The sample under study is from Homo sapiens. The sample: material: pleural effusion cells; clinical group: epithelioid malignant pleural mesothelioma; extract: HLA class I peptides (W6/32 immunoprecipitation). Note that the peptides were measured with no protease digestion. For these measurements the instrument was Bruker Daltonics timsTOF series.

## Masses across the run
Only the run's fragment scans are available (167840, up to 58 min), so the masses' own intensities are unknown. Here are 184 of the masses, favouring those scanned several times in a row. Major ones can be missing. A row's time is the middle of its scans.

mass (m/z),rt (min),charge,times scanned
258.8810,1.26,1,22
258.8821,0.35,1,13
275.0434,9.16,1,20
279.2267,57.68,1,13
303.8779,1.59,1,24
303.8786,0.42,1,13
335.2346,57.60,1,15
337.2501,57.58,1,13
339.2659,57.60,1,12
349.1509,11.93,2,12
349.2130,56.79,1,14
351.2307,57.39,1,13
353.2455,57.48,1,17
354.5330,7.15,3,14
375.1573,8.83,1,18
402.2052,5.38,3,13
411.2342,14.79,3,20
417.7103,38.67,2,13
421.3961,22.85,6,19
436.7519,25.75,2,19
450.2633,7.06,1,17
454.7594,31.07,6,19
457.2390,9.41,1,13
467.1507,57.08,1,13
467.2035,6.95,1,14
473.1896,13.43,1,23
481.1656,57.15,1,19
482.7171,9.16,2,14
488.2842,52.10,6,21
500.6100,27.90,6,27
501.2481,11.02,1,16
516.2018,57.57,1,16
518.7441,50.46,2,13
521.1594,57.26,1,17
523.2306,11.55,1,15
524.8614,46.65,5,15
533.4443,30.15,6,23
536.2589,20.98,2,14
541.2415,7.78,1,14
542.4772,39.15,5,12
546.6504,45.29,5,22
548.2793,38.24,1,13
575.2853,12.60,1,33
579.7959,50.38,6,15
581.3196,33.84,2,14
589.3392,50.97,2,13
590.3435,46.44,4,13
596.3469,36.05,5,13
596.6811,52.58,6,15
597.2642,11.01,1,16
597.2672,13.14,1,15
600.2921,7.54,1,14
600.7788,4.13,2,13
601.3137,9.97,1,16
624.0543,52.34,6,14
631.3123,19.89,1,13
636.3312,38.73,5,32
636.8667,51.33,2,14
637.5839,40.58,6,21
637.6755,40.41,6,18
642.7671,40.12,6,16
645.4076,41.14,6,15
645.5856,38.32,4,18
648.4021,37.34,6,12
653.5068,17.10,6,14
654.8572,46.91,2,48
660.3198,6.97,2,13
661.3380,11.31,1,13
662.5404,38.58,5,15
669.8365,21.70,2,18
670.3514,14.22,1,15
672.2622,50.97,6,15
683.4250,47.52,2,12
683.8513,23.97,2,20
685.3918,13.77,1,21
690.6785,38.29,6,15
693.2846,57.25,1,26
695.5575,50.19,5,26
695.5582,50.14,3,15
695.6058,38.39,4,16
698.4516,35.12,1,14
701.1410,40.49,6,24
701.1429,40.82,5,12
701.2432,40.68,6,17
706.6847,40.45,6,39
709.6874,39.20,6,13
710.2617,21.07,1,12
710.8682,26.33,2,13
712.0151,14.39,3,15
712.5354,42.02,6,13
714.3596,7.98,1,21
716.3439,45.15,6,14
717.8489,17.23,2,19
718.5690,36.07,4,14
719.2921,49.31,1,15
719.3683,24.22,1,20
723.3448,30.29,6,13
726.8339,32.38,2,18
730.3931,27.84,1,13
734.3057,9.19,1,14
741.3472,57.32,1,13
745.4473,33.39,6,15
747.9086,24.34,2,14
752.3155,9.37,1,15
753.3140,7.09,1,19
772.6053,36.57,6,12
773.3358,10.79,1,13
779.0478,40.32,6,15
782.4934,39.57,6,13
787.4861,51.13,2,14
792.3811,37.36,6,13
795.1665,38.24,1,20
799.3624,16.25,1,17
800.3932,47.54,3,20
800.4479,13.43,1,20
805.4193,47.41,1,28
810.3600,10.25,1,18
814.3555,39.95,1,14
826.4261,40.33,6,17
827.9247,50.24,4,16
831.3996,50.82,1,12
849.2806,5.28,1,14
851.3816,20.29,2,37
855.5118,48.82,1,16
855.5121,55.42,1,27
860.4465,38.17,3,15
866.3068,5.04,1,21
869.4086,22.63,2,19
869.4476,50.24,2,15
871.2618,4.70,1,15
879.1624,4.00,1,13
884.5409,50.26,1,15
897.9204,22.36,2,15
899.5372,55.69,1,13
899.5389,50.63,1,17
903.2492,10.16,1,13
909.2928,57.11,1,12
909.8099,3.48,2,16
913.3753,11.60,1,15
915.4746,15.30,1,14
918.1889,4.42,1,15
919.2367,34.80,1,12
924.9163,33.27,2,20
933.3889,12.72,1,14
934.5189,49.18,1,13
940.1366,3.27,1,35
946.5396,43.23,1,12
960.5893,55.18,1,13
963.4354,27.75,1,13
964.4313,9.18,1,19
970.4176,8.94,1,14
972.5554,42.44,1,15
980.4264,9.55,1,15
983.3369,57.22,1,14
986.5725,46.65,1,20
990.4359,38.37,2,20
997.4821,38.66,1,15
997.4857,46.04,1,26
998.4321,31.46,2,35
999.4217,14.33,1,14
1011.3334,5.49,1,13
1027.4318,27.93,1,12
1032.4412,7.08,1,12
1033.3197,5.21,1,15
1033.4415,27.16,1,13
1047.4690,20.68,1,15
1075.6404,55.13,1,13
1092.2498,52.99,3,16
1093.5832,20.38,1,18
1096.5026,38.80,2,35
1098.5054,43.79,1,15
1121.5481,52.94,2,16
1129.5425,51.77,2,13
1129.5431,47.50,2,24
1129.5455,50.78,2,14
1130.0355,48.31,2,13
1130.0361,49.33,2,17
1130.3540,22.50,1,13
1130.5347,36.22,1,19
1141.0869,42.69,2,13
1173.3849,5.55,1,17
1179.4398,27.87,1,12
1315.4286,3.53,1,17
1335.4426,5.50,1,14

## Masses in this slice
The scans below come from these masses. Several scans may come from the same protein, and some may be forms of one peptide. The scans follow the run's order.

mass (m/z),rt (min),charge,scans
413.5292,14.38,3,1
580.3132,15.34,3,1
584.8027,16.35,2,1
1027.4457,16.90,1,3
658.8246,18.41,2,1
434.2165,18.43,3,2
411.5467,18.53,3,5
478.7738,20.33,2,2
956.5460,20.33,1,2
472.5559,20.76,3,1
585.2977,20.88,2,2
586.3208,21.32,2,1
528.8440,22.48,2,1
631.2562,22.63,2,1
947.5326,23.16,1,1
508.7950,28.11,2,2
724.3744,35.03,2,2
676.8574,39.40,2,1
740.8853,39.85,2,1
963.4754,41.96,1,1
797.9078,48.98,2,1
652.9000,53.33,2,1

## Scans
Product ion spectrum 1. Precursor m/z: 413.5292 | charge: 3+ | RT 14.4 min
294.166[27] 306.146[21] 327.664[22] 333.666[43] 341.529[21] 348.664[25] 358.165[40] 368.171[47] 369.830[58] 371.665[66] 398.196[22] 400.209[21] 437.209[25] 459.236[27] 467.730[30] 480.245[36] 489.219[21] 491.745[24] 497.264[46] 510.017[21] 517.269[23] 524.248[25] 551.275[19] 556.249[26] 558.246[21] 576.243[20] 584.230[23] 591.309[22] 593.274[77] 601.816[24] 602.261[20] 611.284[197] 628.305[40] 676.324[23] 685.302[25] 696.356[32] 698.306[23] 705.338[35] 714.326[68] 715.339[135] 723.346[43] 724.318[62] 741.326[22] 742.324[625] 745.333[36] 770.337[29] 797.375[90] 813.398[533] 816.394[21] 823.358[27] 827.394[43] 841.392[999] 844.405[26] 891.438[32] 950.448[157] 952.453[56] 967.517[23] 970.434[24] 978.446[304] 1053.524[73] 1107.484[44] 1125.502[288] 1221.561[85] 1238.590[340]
Annotated peaks:
y3 +HEL: 398.196
y4 +V: 497.264
y5 +M: 628.305
y6 +S: 715.339
y6^2+: 358.165
y7 +T: 816.394
y9^2+ +RE: 551.275
b2 +HR: 294.166
b4 +ET: 524.248
b5 +S: 611.284
b5^2+: 306.146
b6 +M: 742.324
b6^2+: 371.665
b7 +V: 841.392
b8 +H: 978.446
b9 +E: 1107.484
b5-H2O: 593.274
b6-H2O: 724.318
a6: 714.326
a7: 813.398
a8: 950.448
prec: 1238.590
int. MVH: 368.171
Assignment: HRETSMVHEL
Confidence: probable, 90%

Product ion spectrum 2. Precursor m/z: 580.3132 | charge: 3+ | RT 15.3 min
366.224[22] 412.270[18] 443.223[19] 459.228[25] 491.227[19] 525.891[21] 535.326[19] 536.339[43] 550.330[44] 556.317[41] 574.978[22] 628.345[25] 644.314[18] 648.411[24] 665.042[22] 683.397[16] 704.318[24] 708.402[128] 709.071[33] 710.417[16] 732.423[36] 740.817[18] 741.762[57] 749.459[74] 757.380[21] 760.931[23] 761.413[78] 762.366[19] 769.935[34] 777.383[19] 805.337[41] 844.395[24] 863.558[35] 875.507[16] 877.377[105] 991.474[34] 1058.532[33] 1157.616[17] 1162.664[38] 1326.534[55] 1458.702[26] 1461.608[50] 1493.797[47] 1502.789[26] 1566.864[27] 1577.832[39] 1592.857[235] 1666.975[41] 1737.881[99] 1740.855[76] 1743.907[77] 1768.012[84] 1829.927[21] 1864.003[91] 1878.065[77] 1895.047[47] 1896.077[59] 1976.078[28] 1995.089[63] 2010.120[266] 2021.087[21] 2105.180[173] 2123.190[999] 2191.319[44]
Annotated peaks:
y8: 762.366
y9 +D: 877.377
y15: 1502.789
b5: 535.326
b6 +L: 648.411
b7 +T: 749.459
b14^2+: 761.413
b15 +A: 1592.857
b7-NH3: 732.423
b7-H2O^2+: 366.224
Assignment: VHKAVLTIDEKGTEAAG
Confidence: secure, 99%

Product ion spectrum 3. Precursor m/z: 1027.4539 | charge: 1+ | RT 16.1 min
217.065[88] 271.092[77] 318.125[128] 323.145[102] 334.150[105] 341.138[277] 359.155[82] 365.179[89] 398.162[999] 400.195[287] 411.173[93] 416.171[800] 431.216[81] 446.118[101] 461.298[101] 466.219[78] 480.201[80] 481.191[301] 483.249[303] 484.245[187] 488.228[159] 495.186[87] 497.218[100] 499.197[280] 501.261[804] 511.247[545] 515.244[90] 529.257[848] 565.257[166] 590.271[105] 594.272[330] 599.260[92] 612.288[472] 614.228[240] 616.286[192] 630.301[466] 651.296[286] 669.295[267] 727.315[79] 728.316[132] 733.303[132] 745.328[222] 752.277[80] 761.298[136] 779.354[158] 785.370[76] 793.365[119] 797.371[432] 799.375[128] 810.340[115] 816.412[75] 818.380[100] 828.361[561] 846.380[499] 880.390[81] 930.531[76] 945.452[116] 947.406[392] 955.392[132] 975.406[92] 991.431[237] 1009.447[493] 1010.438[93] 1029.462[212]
Annotated peaks:
y3 +DTY: 398.162
y4 +T: 499.197
y5 +I: 612.288
y6 +G: 669.295
y7 +Q: 797.371
b3 +ETQ: 359.155
b4 +G: 416.171
b5 +I: 529.257
b6 +T: 630.301
b7 +D: 745.328
b8 +T: 846.380
y4-H2O: 481.191
y5-H2O: 594.272
y6-H2O: 651.296
y7-H2O: 779.354
y8-H2O: 880.390
b5-H2O: 511.247
b7-H2O: 727.315
b7-NH3: 728.316
b8-H2O: 828.361
a5: 501.261
a8: 818.380
prec-H2O: 1009.447
prec-NH3: 1010.438
int. TDT: 318.125
int. ITDT: 431.216
Assignment: ETQGITDTY
Confidence: secure, 99%

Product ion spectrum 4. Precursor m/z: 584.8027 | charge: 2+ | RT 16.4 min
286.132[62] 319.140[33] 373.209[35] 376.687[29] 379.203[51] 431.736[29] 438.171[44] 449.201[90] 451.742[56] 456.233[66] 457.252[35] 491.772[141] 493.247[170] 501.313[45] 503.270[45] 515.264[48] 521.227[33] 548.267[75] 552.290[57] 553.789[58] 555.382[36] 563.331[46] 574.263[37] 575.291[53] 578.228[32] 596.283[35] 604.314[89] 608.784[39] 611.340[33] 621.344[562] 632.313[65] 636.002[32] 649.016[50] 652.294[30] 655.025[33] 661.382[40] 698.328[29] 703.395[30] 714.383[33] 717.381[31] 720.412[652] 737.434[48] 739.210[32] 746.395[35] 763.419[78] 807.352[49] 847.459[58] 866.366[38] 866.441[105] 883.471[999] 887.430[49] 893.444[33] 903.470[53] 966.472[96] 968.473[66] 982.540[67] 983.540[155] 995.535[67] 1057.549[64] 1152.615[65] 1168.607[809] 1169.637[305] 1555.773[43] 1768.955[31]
Annotated peaks:
y3 +FGR: 379.203
y4 +N: 493.247
y5 +K: 621.344
y6 +V: 720.412
y7 +Y: 883.471
y8 +V: 982.540
y8^2+: 491.772
b3 +DAV: 286.132
b4 +Y: 449.201
b5 +V: 548.267
y5-NH3: 604.314
y6-NH3: 703.395
y7-NH3: 866.441
prec: 1168.607
int. NFG: 319.140
Assignment: DAVYVKNFGR
Confidence: secure, 99%

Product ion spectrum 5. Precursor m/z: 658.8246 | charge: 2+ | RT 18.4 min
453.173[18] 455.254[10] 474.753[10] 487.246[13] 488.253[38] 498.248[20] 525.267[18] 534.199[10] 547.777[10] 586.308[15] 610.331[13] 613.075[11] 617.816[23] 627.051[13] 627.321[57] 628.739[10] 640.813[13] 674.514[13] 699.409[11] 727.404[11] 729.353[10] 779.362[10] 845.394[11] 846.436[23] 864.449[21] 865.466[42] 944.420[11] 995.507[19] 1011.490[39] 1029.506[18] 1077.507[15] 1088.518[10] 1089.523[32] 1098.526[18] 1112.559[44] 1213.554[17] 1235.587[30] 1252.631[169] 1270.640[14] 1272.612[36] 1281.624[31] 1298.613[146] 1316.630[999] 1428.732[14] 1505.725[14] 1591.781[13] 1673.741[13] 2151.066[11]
Annotated peaks:
y3 +M[Oxidation]TW: 453.173
y6 +RVH: 845.394
y7^2+ +K: 487.246
y8 +D: 1088.518
b6: 727.404
b7 +H: 864.449
b8 +M[Oxidation]: 1011.490
b9 +T: 1112.559
y7-CH4SO^2+: 455.254
b5-H2O: 610.331
b7-H2O: 846.436
b9-H2O^2+: 547.777
a6: 699.409
prec: 1316.630
Assignment: EVDKRVHM[Oxidation]TW
Confidence: probable, 90%

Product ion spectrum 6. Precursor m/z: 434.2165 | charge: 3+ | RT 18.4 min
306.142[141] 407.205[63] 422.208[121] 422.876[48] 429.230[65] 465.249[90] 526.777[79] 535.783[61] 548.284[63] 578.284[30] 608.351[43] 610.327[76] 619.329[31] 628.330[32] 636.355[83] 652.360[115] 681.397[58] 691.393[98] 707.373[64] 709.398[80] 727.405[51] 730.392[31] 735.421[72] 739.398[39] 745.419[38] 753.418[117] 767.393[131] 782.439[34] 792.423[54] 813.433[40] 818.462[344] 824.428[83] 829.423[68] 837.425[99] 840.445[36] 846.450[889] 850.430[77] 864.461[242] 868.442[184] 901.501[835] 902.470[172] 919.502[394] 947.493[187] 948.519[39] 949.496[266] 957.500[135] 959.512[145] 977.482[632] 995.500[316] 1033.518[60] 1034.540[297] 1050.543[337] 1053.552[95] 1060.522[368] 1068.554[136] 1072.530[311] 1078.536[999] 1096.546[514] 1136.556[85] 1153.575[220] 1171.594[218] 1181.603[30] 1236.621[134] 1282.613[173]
Compared with scan 5, the neutral mass is about 16.01 Da lighter. Shared peaks include scan 5's b6 and b7. Shifted by that mass: scan 5's b8 to 995.500, b9 to 1096.546, y8 to 1072.530.
Annotated peaks:
y2 +TW: 306.142
y7: 957.500
y8 +D: 1072.530
y9 +V: 1171.594
b5: 628.330
b6 +V: 727.405
b7 +H: 864.461
b8 +M: 995.500
b9 +T: 1096.546
y9-H2O: 1153.575
b5-H2O: 610.327
b6-H2O: 709.398
b7-H2O: 846.450
b8-H2O: 977.482
b9-H2O: 1078.536
a9: 1068.554
Assignment: EVDKRVHMTW
Confidence: secure, 99%

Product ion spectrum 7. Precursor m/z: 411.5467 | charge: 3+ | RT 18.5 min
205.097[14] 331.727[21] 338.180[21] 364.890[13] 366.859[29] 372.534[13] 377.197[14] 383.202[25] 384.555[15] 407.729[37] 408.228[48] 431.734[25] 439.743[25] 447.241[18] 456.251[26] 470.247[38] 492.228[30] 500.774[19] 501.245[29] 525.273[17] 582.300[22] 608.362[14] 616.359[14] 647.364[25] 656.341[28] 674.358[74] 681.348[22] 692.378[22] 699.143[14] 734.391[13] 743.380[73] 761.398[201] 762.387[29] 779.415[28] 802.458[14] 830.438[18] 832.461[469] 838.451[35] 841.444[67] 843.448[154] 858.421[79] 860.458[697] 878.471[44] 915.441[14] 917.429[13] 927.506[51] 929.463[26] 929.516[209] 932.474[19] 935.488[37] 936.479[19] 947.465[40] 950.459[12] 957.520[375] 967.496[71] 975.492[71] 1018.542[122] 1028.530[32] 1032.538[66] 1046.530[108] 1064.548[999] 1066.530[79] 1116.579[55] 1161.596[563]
Annotated peaks:
y1 +W: 205.097
y10: 1161.596
b6: 674.358
b7 +S: 761.398
b8 +P: 858.421
b9 +A: 929.463
b10 +V: 1028.530
b6-H2O: 656.341
b7-H2O: 743.380
b8-NH3: 841.444
b9-H2O^2+: 456.251
a8: 830.438
Assignment: ALFEGRSPAVW
Confidence: uncertain, 55%

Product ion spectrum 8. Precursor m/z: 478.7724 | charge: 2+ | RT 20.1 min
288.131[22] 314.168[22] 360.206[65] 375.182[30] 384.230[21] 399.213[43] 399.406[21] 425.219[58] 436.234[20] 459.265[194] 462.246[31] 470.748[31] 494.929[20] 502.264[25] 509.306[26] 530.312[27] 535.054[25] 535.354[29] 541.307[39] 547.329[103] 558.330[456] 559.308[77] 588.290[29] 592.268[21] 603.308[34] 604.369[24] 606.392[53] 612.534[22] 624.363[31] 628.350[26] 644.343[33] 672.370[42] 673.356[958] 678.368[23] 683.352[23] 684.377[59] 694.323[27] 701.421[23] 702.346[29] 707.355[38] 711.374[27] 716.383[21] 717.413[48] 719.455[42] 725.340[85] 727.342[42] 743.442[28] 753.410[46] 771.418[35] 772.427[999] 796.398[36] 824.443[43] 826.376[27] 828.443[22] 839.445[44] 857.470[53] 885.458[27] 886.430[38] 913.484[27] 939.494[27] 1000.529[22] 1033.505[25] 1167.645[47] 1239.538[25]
Annotated peaks:
y4: 459.265
y5 +V: 558.330
y6 +D: 673.356
y7 +V: 772.427
y5-NH3: 541.307
int. VDV: 314.168
Assignment: AIVDVVANR
Confidence: secure, 99%

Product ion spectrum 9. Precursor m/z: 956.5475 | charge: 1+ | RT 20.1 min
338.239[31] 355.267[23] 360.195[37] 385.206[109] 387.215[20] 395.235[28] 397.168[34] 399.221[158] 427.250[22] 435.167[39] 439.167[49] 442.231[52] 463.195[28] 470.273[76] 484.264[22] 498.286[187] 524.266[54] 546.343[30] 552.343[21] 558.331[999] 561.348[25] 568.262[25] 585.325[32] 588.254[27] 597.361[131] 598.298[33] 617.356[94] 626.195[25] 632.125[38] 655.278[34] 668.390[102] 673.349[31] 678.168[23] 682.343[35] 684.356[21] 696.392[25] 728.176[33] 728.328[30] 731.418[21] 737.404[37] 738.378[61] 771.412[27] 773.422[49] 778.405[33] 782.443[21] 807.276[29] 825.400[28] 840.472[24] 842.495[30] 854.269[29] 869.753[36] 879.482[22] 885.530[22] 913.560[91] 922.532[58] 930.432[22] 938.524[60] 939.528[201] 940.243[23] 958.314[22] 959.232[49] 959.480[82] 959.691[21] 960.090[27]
Annotated peaks:
y3 +ANR: 360.195
y5 +VV: 558.331
y6 +D: 673.349
b4: 399.221
b5 +V: 498.286
b6 +V: 597.361
b7 +A: 668.390
b8 +N: 782.443
y4-NH3: 442.231
prec-H2O: 938.524
prec-NH3: 939.528
int. DVVA: 385.206
int. IVDV: 427.250
Assignment: AIVDVVANR
Confidence: secure, 98%

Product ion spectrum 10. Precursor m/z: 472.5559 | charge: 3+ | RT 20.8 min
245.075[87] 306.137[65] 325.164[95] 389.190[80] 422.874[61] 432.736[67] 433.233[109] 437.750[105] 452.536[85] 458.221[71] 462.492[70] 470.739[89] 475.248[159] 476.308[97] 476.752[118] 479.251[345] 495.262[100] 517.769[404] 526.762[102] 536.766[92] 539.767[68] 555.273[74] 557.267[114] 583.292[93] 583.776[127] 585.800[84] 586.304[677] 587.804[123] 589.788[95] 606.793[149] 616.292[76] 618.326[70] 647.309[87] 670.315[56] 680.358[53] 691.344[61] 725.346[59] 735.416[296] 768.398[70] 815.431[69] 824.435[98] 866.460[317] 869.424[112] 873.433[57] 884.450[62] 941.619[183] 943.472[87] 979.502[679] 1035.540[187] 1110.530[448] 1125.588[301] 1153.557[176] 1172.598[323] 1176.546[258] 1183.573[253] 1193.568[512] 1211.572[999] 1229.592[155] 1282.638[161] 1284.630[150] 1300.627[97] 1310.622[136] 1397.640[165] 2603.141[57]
Relative to scan 6, this peptide measures about 115.02 Da heavier. The peaks in common include scan 6's y2. Moved by the same mass: that scan's b8 to 1110.530 (b9 here), b9 to 1211.572 (b10 here).
Annotated peaks:
y2 +TW: 306.137
y7^2+: 479.251
y8^2+ +D: 536.766
y9^2+ +V: 586.304
y10 +E: 1300.627
b2 +DE: 245.075
b8: 979.502
b9 +M: 1110.530
b10 +T: 1211.572
y7-NH3^2+: 470.739
y9-H2O: 1153.557
y10-H2O: 1282.638
b6-H2O: 725.346
b7-H2O: 824.435
b10-H2O: 1193.568
a10: 1183.573
Assignment: DEVDKRVHMTW
Confidence: secure, 99%

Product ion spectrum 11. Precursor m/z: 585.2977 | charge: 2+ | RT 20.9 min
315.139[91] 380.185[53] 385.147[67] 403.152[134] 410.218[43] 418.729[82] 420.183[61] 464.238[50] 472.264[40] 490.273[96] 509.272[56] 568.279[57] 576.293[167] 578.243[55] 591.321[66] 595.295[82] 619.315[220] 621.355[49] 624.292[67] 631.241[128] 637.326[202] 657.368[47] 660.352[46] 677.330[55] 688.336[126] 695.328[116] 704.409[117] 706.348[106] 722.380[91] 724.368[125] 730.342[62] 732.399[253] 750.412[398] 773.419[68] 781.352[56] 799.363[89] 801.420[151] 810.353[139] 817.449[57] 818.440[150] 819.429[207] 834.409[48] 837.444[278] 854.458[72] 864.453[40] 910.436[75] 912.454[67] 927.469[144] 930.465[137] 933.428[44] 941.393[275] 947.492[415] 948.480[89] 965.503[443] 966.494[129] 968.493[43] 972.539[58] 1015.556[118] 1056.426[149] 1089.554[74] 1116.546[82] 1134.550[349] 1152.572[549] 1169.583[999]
Annotated peaks:
y3 +SQW: 420.183
y6 +HEL: 799.363
y7 +K: 927.469
y7^2+: 464.238
b5: 637.326
b6 +L: 750.412
b7 +S: 837.444
b8 +Q: 965.503
y2-H2O: 315.139
y3-NH3: 403.152
y6-H2O: 781.352
y7-NH3: 910.436
b4-H2O: 490.273
b5-H2O: 619.315
b6-H2O: 732.399
b7-H2O: 819.429
b7-H2O^2+: 410.218
b8-H2O: 947.492
b8-NH3: 948.480
prec-H2O^2+: 576.293
prec: 1169.583
b8 isotope: 966.494
Assignment: ELKHELSQW
Confidence: secure, 99%

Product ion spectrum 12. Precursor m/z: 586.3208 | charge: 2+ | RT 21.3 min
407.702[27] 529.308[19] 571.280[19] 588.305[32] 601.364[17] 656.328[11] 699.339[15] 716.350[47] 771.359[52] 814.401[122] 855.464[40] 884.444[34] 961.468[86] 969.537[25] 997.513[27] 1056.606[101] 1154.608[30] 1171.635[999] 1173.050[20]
Annotated peaks:
y5: 601.364
y9: 1056.606
b5: 571.280
b7 +AE: 771.359
b8 +I: 884.444
y7-NH3: 855.464
prec: 1171.635
Assignment: DAIRDAEILR
Confidence: secure, 99%

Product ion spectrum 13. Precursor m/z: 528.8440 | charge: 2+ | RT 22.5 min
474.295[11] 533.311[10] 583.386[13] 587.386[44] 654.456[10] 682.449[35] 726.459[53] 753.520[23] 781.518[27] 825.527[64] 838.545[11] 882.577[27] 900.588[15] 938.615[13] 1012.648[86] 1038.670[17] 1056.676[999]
Annotated peaks:
y4: 474.295
y5 +I: 587.386
b5: 583.386
b6 +V: 682.449
b7 +V: 781.518
b8 +T: 882.577
y6-NH3: 726.459
y7-NH3: 825.527
y8-NH3: 938.615
a6: 654.456
a7: 753.520
prec: 1056.676
Assignment: TLVRIVVTR
Confidence: secure, 99%

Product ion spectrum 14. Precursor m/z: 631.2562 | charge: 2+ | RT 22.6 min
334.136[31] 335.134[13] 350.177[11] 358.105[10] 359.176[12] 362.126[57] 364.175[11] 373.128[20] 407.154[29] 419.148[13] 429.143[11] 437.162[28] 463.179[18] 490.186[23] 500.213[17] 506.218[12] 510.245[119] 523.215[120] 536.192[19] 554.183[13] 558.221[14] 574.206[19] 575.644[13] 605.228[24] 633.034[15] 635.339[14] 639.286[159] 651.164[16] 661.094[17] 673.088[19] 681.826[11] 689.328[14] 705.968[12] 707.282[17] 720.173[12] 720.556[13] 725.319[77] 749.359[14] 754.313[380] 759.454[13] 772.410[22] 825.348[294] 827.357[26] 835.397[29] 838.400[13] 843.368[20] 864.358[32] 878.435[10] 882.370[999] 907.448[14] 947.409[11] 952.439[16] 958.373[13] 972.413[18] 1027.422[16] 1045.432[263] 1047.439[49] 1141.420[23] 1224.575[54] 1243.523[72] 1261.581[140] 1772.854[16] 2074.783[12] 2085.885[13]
Annotated peaks:
y4: 510.245
y5 +E: 639.286
y6 +D: 754.313
y7 +A: 825.348
y8 +G: 882.370
y9 +Y: 1045.432
y9^2+: 523.215
b4: 437.162
y8-H2O: 864.358
y9-H2O: 1027.422
b4-H2O: 419.148
b5-H2O: 490.186
int. GADE: 373.128
int. YGAD: 407.154
int. ADEF: 463.179
Assignment: DTYGADEFMGR
Confidence: secure, 99%

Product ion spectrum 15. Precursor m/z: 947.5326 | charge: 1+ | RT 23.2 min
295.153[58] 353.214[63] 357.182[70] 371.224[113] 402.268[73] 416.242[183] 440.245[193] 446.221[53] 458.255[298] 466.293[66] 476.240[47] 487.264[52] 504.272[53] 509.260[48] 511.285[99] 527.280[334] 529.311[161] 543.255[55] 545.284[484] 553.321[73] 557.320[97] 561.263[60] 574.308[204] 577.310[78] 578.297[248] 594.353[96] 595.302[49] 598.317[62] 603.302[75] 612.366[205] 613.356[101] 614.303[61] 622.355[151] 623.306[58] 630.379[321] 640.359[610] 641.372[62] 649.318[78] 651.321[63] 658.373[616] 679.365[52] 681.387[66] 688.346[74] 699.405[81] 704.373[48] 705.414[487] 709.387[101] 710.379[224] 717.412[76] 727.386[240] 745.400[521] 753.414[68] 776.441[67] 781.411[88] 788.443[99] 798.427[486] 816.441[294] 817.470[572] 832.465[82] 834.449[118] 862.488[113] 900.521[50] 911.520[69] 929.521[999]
Annotated peaks:
y6: 577.310
y7 +K: 705.414
b3 +ELK: 371.224
b4 +S: 458.255
b5 +S: 545.284
b6 +I: 658.373
b7 +S: 745.400
b8 +A: 816.441
b4-H2O: 440.245
b5-H2O: 527.280
b6-H2O: 640.359
b7-H2O: 727.386
b8-H2O: 798.427
a6: 630.379
a7: 717.412
a8: 788.443
prec-H2O: 929.521
int. LKSS: 416.242
b6-H2O isotope: 641.372
Assignment: ELKSSISAL
Confidence: secure, 98%

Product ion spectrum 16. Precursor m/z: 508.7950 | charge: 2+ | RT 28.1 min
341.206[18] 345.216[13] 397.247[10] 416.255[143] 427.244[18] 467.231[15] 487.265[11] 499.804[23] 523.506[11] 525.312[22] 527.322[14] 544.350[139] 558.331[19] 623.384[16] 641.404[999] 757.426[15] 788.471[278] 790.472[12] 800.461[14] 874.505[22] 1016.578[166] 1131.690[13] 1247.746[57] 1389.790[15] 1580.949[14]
Annotated peaks:
y3 +LGR: 345.216
y4 +A: 416.255
y5 +K: 544.350
y6 +P: 641.404
y7 +F: 788.471
y5-NH3: 527.322
prec: 1016.578
Assignment: DLFPKALGR
Confidence: secure, 99%

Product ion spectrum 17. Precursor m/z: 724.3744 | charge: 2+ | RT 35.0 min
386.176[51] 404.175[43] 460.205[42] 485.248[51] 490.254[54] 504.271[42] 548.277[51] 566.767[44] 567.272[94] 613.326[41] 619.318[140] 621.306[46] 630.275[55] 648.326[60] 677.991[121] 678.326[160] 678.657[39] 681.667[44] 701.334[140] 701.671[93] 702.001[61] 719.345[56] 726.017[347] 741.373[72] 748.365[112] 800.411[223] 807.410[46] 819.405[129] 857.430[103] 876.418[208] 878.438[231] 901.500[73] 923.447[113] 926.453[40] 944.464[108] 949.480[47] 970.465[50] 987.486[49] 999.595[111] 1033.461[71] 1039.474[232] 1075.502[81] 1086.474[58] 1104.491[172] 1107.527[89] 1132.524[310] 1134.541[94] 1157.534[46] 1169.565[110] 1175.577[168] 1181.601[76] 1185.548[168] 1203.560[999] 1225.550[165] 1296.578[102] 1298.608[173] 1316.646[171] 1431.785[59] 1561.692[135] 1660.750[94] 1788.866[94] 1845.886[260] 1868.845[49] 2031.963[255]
Annotated peaks:
y7: 648.326
b6: 701.334
b7 +V: 800.411
b8 +G: 857.430
b9 +S: 944.464
b10 +M: 1075.502
b11 +G: 1132.524
b11^2+: 566.767
b12 +A: 1203.560
b13 +L: 1316.646
b9-H2O: 926.453
b12-H2O: 1185.548
a12: 1175.577
Assignment: VKEQSEVGSMGALL
Confidence: secure, 99%

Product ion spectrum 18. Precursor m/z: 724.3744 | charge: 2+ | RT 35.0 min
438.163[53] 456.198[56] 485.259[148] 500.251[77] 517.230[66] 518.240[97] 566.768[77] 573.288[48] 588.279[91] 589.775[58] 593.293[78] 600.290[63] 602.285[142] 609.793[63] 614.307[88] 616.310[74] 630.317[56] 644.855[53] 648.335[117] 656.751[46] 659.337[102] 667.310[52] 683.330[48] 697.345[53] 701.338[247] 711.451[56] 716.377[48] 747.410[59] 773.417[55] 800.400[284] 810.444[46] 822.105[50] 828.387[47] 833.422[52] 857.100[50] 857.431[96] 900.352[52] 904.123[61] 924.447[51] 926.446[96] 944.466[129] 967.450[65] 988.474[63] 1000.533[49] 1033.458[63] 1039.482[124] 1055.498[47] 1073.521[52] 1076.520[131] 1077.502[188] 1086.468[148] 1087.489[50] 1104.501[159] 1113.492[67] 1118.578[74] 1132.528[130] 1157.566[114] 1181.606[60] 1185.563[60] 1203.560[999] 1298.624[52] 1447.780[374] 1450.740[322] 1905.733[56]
Same precursor as scan 17 and at about the same time. Recurring here: that scan's b6, b7, b8, b9, b11, b11^2+, b12 and y7.
Annotated peaks:
y7: 648.335
y8 +V: 747.410
b4: 485.259
b6 +SE: 701.338
b7 +V: 800.400
b8 +G: 857.431
b9 +S: 944.466
b11 +MG: 1132.528
b11^2+: 566.768
b12 +A: 1203.560
b12^2+: 602.285
y7-H2O: 630.317
y11-H2O: 1073.521
b6-H2O: 683.330
b9-H2O: 926.446
b12-H2O: 1185.563
b13-H2O: 1298.624
Assignment: VKEQSEVGSMGALL
Confidence: secure, 99%

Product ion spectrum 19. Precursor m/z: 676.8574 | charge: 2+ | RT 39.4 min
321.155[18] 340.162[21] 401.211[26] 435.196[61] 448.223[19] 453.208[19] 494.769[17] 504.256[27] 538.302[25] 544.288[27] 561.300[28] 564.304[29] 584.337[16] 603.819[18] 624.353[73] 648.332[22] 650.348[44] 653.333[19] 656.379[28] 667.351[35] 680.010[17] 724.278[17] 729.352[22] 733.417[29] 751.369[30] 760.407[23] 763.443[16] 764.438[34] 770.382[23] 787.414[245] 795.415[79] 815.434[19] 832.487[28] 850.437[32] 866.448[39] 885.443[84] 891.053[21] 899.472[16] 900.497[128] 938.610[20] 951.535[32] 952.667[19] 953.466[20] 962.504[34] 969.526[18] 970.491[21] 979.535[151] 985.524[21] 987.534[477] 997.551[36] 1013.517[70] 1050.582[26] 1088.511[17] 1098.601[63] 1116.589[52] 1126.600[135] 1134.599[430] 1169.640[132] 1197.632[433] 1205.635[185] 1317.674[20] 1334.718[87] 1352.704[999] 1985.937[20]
Annotated peaks:
y5: 624.353
y6 +Y: 787.414
y7 +L: 900.497
y8 +S: 987.534
y9 +F: 1134.599
y10 +A: 1205.635
b4: 453.208
b6 +LY: 729.352
b7 +R: 885.443
b8 +Q: 1013.517
b9 +L: 1126.600
b10 +A: 1197.632
y6-NH3: 770.382
y8-H2O: 969.526
y8-NH3: 970.491
y9-H2O: 1116.589
b4-H2O: 435.196
a8: 985.524
a9: 1098.601
a10: 1169.640
prec: 1352.704
int. YRQ: 448.223
Assignment: FAFSLYRQLAH
Confidence: secure, 99%

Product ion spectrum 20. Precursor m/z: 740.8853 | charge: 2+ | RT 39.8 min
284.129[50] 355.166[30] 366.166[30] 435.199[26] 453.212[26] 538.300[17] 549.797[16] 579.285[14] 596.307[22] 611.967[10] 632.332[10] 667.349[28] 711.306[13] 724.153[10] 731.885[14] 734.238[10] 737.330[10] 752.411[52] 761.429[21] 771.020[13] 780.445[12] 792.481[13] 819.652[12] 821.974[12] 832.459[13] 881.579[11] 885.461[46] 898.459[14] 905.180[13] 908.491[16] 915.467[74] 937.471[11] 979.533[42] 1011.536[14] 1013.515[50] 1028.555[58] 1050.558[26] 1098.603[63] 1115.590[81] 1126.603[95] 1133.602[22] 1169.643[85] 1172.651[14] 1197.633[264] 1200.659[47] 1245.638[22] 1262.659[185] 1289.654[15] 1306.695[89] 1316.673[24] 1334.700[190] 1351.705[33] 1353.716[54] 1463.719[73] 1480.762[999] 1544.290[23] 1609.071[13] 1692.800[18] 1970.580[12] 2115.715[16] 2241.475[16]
Against scan 19, the neutral mass is about 128.06 Da heavier. The peaks in common include that scan's b4, b7, b8, b9 and b10. Shifted by that mass: scan 19's y5 to 752.411 (y6 here), y6 to 915.467 (y7 here), y7 to 1028.555 (y8 here), y8 to 1115.590 (y9 here), y9 to 1262.659 (y10 here).
Annotated peaks:
y2 +HQ: 284.129
y3 +A: 355.166
y5 +QL: 596.307
y6 +R: 752.411
y7 +Y: 915.467
y8 +L: 1028.555
y9 +S: 1115.590
y10 +F: 1262.659
y11^2+ +A: 667.349
b4: 453.212
b7 +LYR: 885.461
b8 +Q: 1013.515
b9 +L: 1126.603
b10 +A: 1197.633
b11 +H: 1334.700
y5-NH3: 579.285
y7-NH3: 898.459
y8-NH3: 1011.536
y9-NH3^2+: 549.797
y10-NH3: 1245.638
b4-H2O: 435.199
b11-H2O: 1316.673
a9: 1098.603
a10: 1169.643
a11: 1306.695
prec-H2O^2+: 731.885
prec: 1480.762
Assignment: FAFSLYRQLAHQ
Confidence: secure, 99%

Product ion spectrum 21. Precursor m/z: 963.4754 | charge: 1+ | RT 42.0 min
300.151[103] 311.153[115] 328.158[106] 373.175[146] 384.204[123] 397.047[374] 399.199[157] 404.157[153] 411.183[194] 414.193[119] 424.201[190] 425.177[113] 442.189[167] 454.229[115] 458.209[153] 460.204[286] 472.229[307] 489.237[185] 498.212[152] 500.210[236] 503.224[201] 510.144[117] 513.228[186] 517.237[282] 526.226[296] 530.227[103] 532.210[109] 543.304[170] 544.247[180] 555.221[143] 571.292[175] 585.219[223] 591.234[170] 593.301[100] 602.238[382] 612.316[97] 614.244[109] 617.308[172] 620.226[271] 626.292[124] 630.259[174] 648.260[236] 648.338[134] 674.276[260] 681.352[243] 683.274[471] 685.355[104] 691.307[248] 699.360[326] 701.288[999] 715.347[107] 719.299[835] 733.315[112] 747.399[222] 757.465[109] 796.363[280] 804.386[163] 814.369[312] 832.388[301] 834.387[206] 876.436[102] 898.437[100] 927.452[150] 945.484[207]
Compared with scan 17, this peptide measures about 484.27 Da lighter. Recurring here: that scan's y7. Moved by the same mass: that scan's b9 to 460.204 (b5 here), b10 to 591.234 (b6 here), b11 to 648.260 (b7 here), b12 to 719.299 (b8 here), b13 to 832.388 (b9 here).
Annotated peaks:
y7: 648.338
y8 +V: 747.399
y9 +E: 876.436
b4: 373.175
b5 +S: 460.204
b6 +M: 591.234
b7 +G: 648.260
b8 +A: 719.299
b9 +L: 832.388
b5-H2O: 442.189
b7-H2O: 630.259
b8-H2O: 701.288
b9-H2O: 814.369
a8: 691.307
a9: 804.386
prec-H2O: 945.484
Assignment: SEVGSMGALL
Confidence: secure, 99%

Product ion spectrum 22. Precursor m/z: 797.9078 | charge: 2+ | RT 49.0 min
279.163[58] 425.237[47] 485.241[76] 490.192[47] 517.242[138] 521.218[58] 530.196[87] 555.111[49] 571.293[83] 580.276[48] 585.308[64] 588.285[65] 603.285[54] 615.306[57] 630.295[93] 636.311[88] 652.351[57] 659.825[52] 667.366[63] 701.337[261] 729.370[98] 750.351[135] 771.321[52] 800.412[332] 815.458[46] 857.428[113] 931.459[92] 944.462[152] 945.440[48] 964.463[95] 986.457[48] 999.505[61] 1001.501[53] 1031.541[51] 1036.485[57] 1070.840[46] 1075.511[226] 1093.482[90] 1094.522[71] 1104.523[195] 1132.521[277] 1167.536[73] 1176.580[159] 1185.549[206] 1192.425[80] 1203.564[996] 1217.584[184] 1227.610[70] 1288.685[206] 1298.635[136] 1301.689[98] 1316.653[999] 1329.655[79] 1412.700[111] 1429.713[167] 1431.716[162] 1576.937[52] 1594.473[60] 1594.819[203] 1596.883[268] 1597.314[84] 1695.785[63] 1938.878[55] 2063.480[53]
Relative to scan 17, the neutral mass is about 147.07 Da heavier. The peaks in common include scan 17's b6, b7, b8, b9, b10, b11, b12 and b13.
Annotated peaks:
y2 +LF: 279.163
b6: 701.337
b7 +V: 800.412
b8 +G: 857.428
b9 +S: 944.462
b10 +M: 1075.511
b11 +G: 1132.521
b12 +A: 1203.564
b13 +L: 1316.653
b14 +L: 1429.713
b12-H2O: 1185.549
b13-H2O: 1298.635
b14-NH3: 1412.700
a11: 1104.523
prec: 1594.819
Assignment: VKEQSEVGSMGALLF
Confidence: secure, 99%

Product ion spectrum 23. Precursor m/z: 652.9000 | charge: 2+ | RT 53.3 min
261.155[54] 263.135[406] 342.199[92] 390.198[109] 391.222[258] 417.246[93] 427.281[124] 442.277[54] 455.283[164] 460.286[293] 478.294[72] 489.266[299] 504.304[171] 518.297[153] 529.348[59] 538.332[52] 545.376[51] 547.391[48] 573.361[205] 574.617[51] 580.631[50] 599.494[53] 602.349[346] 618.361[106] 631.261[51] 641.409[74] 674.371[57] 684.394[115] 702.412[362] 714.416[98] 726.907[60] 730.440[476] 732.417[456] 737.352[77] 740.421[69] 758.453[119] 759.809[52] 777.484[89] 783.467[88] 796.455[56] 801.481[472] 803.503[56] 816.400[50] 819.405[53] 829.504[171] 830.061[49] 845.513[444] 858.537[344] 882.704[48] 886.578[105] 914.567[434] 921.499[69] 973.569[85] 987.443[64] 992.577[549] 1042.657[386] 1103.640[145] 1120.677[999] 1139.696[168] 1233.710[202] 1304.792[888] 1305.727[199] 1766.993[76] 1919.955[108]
Annotated peaks:
y2 +PF: 263.135
y3 +K: 391.222
y4 +I: 504.304
y6 +EV: 732.417
y7 +L: 845.513
y8 +F: 992.577
y9 +K: 1120.677
y10 +I: 1233.710
b4: 460.286
b5 +L: 573.361
b6 +E: 702.412
b7 +V: 801.481
b8 +I: 914.567
b9 +K: 1042.657
b10 +P: 1139.696
y6-H2O: 714.416
y9-NH3: 1103.640
b4-H2O: 442.277
b6-H2O: 684.394
b7-H2O: 783.467
a5: 545.376
a8: 886.578
prec: 1304.792
int. FL: 261.155
int. LEV: 342.199
int. FLE: 390.198
int. LEVI: 455.283
int. FLEV: 489.266
int. KFLE: 518.297
Assignment: AIKFLEVIKPF
Confidence: secure, 99%

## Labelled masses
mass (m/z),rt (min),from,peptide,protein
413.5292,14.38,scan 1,HRETSMVHEL,SEC61A1
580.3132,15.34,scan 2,VHKAVLTIDEKGTEAAG,SERPINA1
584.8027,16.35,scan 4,DAVYVKNFGR,SLC33A1
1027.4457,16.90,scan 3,ETQGITDTY,SLC33A1
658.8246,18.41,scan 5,EVDKRVHM[Oxidation]TW,PSMD13
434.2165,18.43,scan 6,EVDKRVHMTW,PSMD13
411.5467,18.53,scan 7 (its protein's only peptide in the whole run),ALFEGRSPAVW (uncertain),"DUS1L, if the peptide is right (rests on one peptide)"
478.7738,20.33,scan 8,AIVDVVANR,ANXA7
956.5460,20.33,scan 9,AIVDVVANR,ANXA7
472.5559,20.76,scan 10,DEVDKRVHMTW,PSMD13
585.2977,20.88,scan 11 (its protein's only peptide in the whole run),ELKHELSQW,MNT (rests on one peptide)
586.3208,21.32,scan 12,DAIRDAEILR,ANXA7
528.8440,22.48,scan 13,TLVRIVVTR,ANXA7
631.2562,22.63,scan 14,DTYGADEFMGR,DYSF
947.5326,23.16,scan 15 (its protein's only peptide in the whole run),ELKSSISAL,DOCK7 (rests on one peptide)
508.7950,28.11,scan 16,DLFPKALGR,DYSF
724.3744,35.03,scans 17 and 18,VKEQSEVGSMGALL,SEC61A1
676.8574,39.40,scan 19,FAFSLYRQLAH,SERPINA1
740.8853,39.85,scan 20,FAFSLYRQLAHQ,SERPINA1
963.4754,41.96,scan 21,SEVGSMGALL,SEC61A1
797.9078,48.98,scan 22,VKEQSEVGSMGALLF,SEC61A1
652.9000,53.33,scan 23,AIKFLEVIKPF,SEC61A1

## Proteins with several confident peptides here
- Scans 1, 17, 18, 21, 22 and 23: 5 peptides of Protein transport protein Sec61 subunit alpha isoform 1 (SEC61A1, P61619). These scans cover residues 2-12, 404-413 and 462-476 of its 476 residues.
- Scans 2, 19 and 20: 3 peptides of Alpha-1-antitrypsin (SERPINA1, P01009). These scans cover residues 57-68 and 357-373 of its 418 residues.
- Scans 3 and 4: 2 peptides of Acetyl-coenzyme A transporter 1 (SLC33A1, O00400). These scans cover residues 130-139 and 290-298 of its 549 residues.
- Scans 5, 6 and 10: 2 peptides of 26S proteasome non-ATPase regulatory subunit 13 (PSMD13, Q9UNM6). These scans cover residues 325-335 of its 376 residues.
- Scans 8, 9, 12 and 13: 3 peptides of Annexin A7 (ANXA7, P20073). These scans cover residues 186-195, 207-215 and 438-446 of its 488 residues.
- Scans 14 and 16: 2 peptides of Dysferlin (DYSF, O75923). These scans cover residues 1232-1242 and 1788-1796 of its 2080 residues.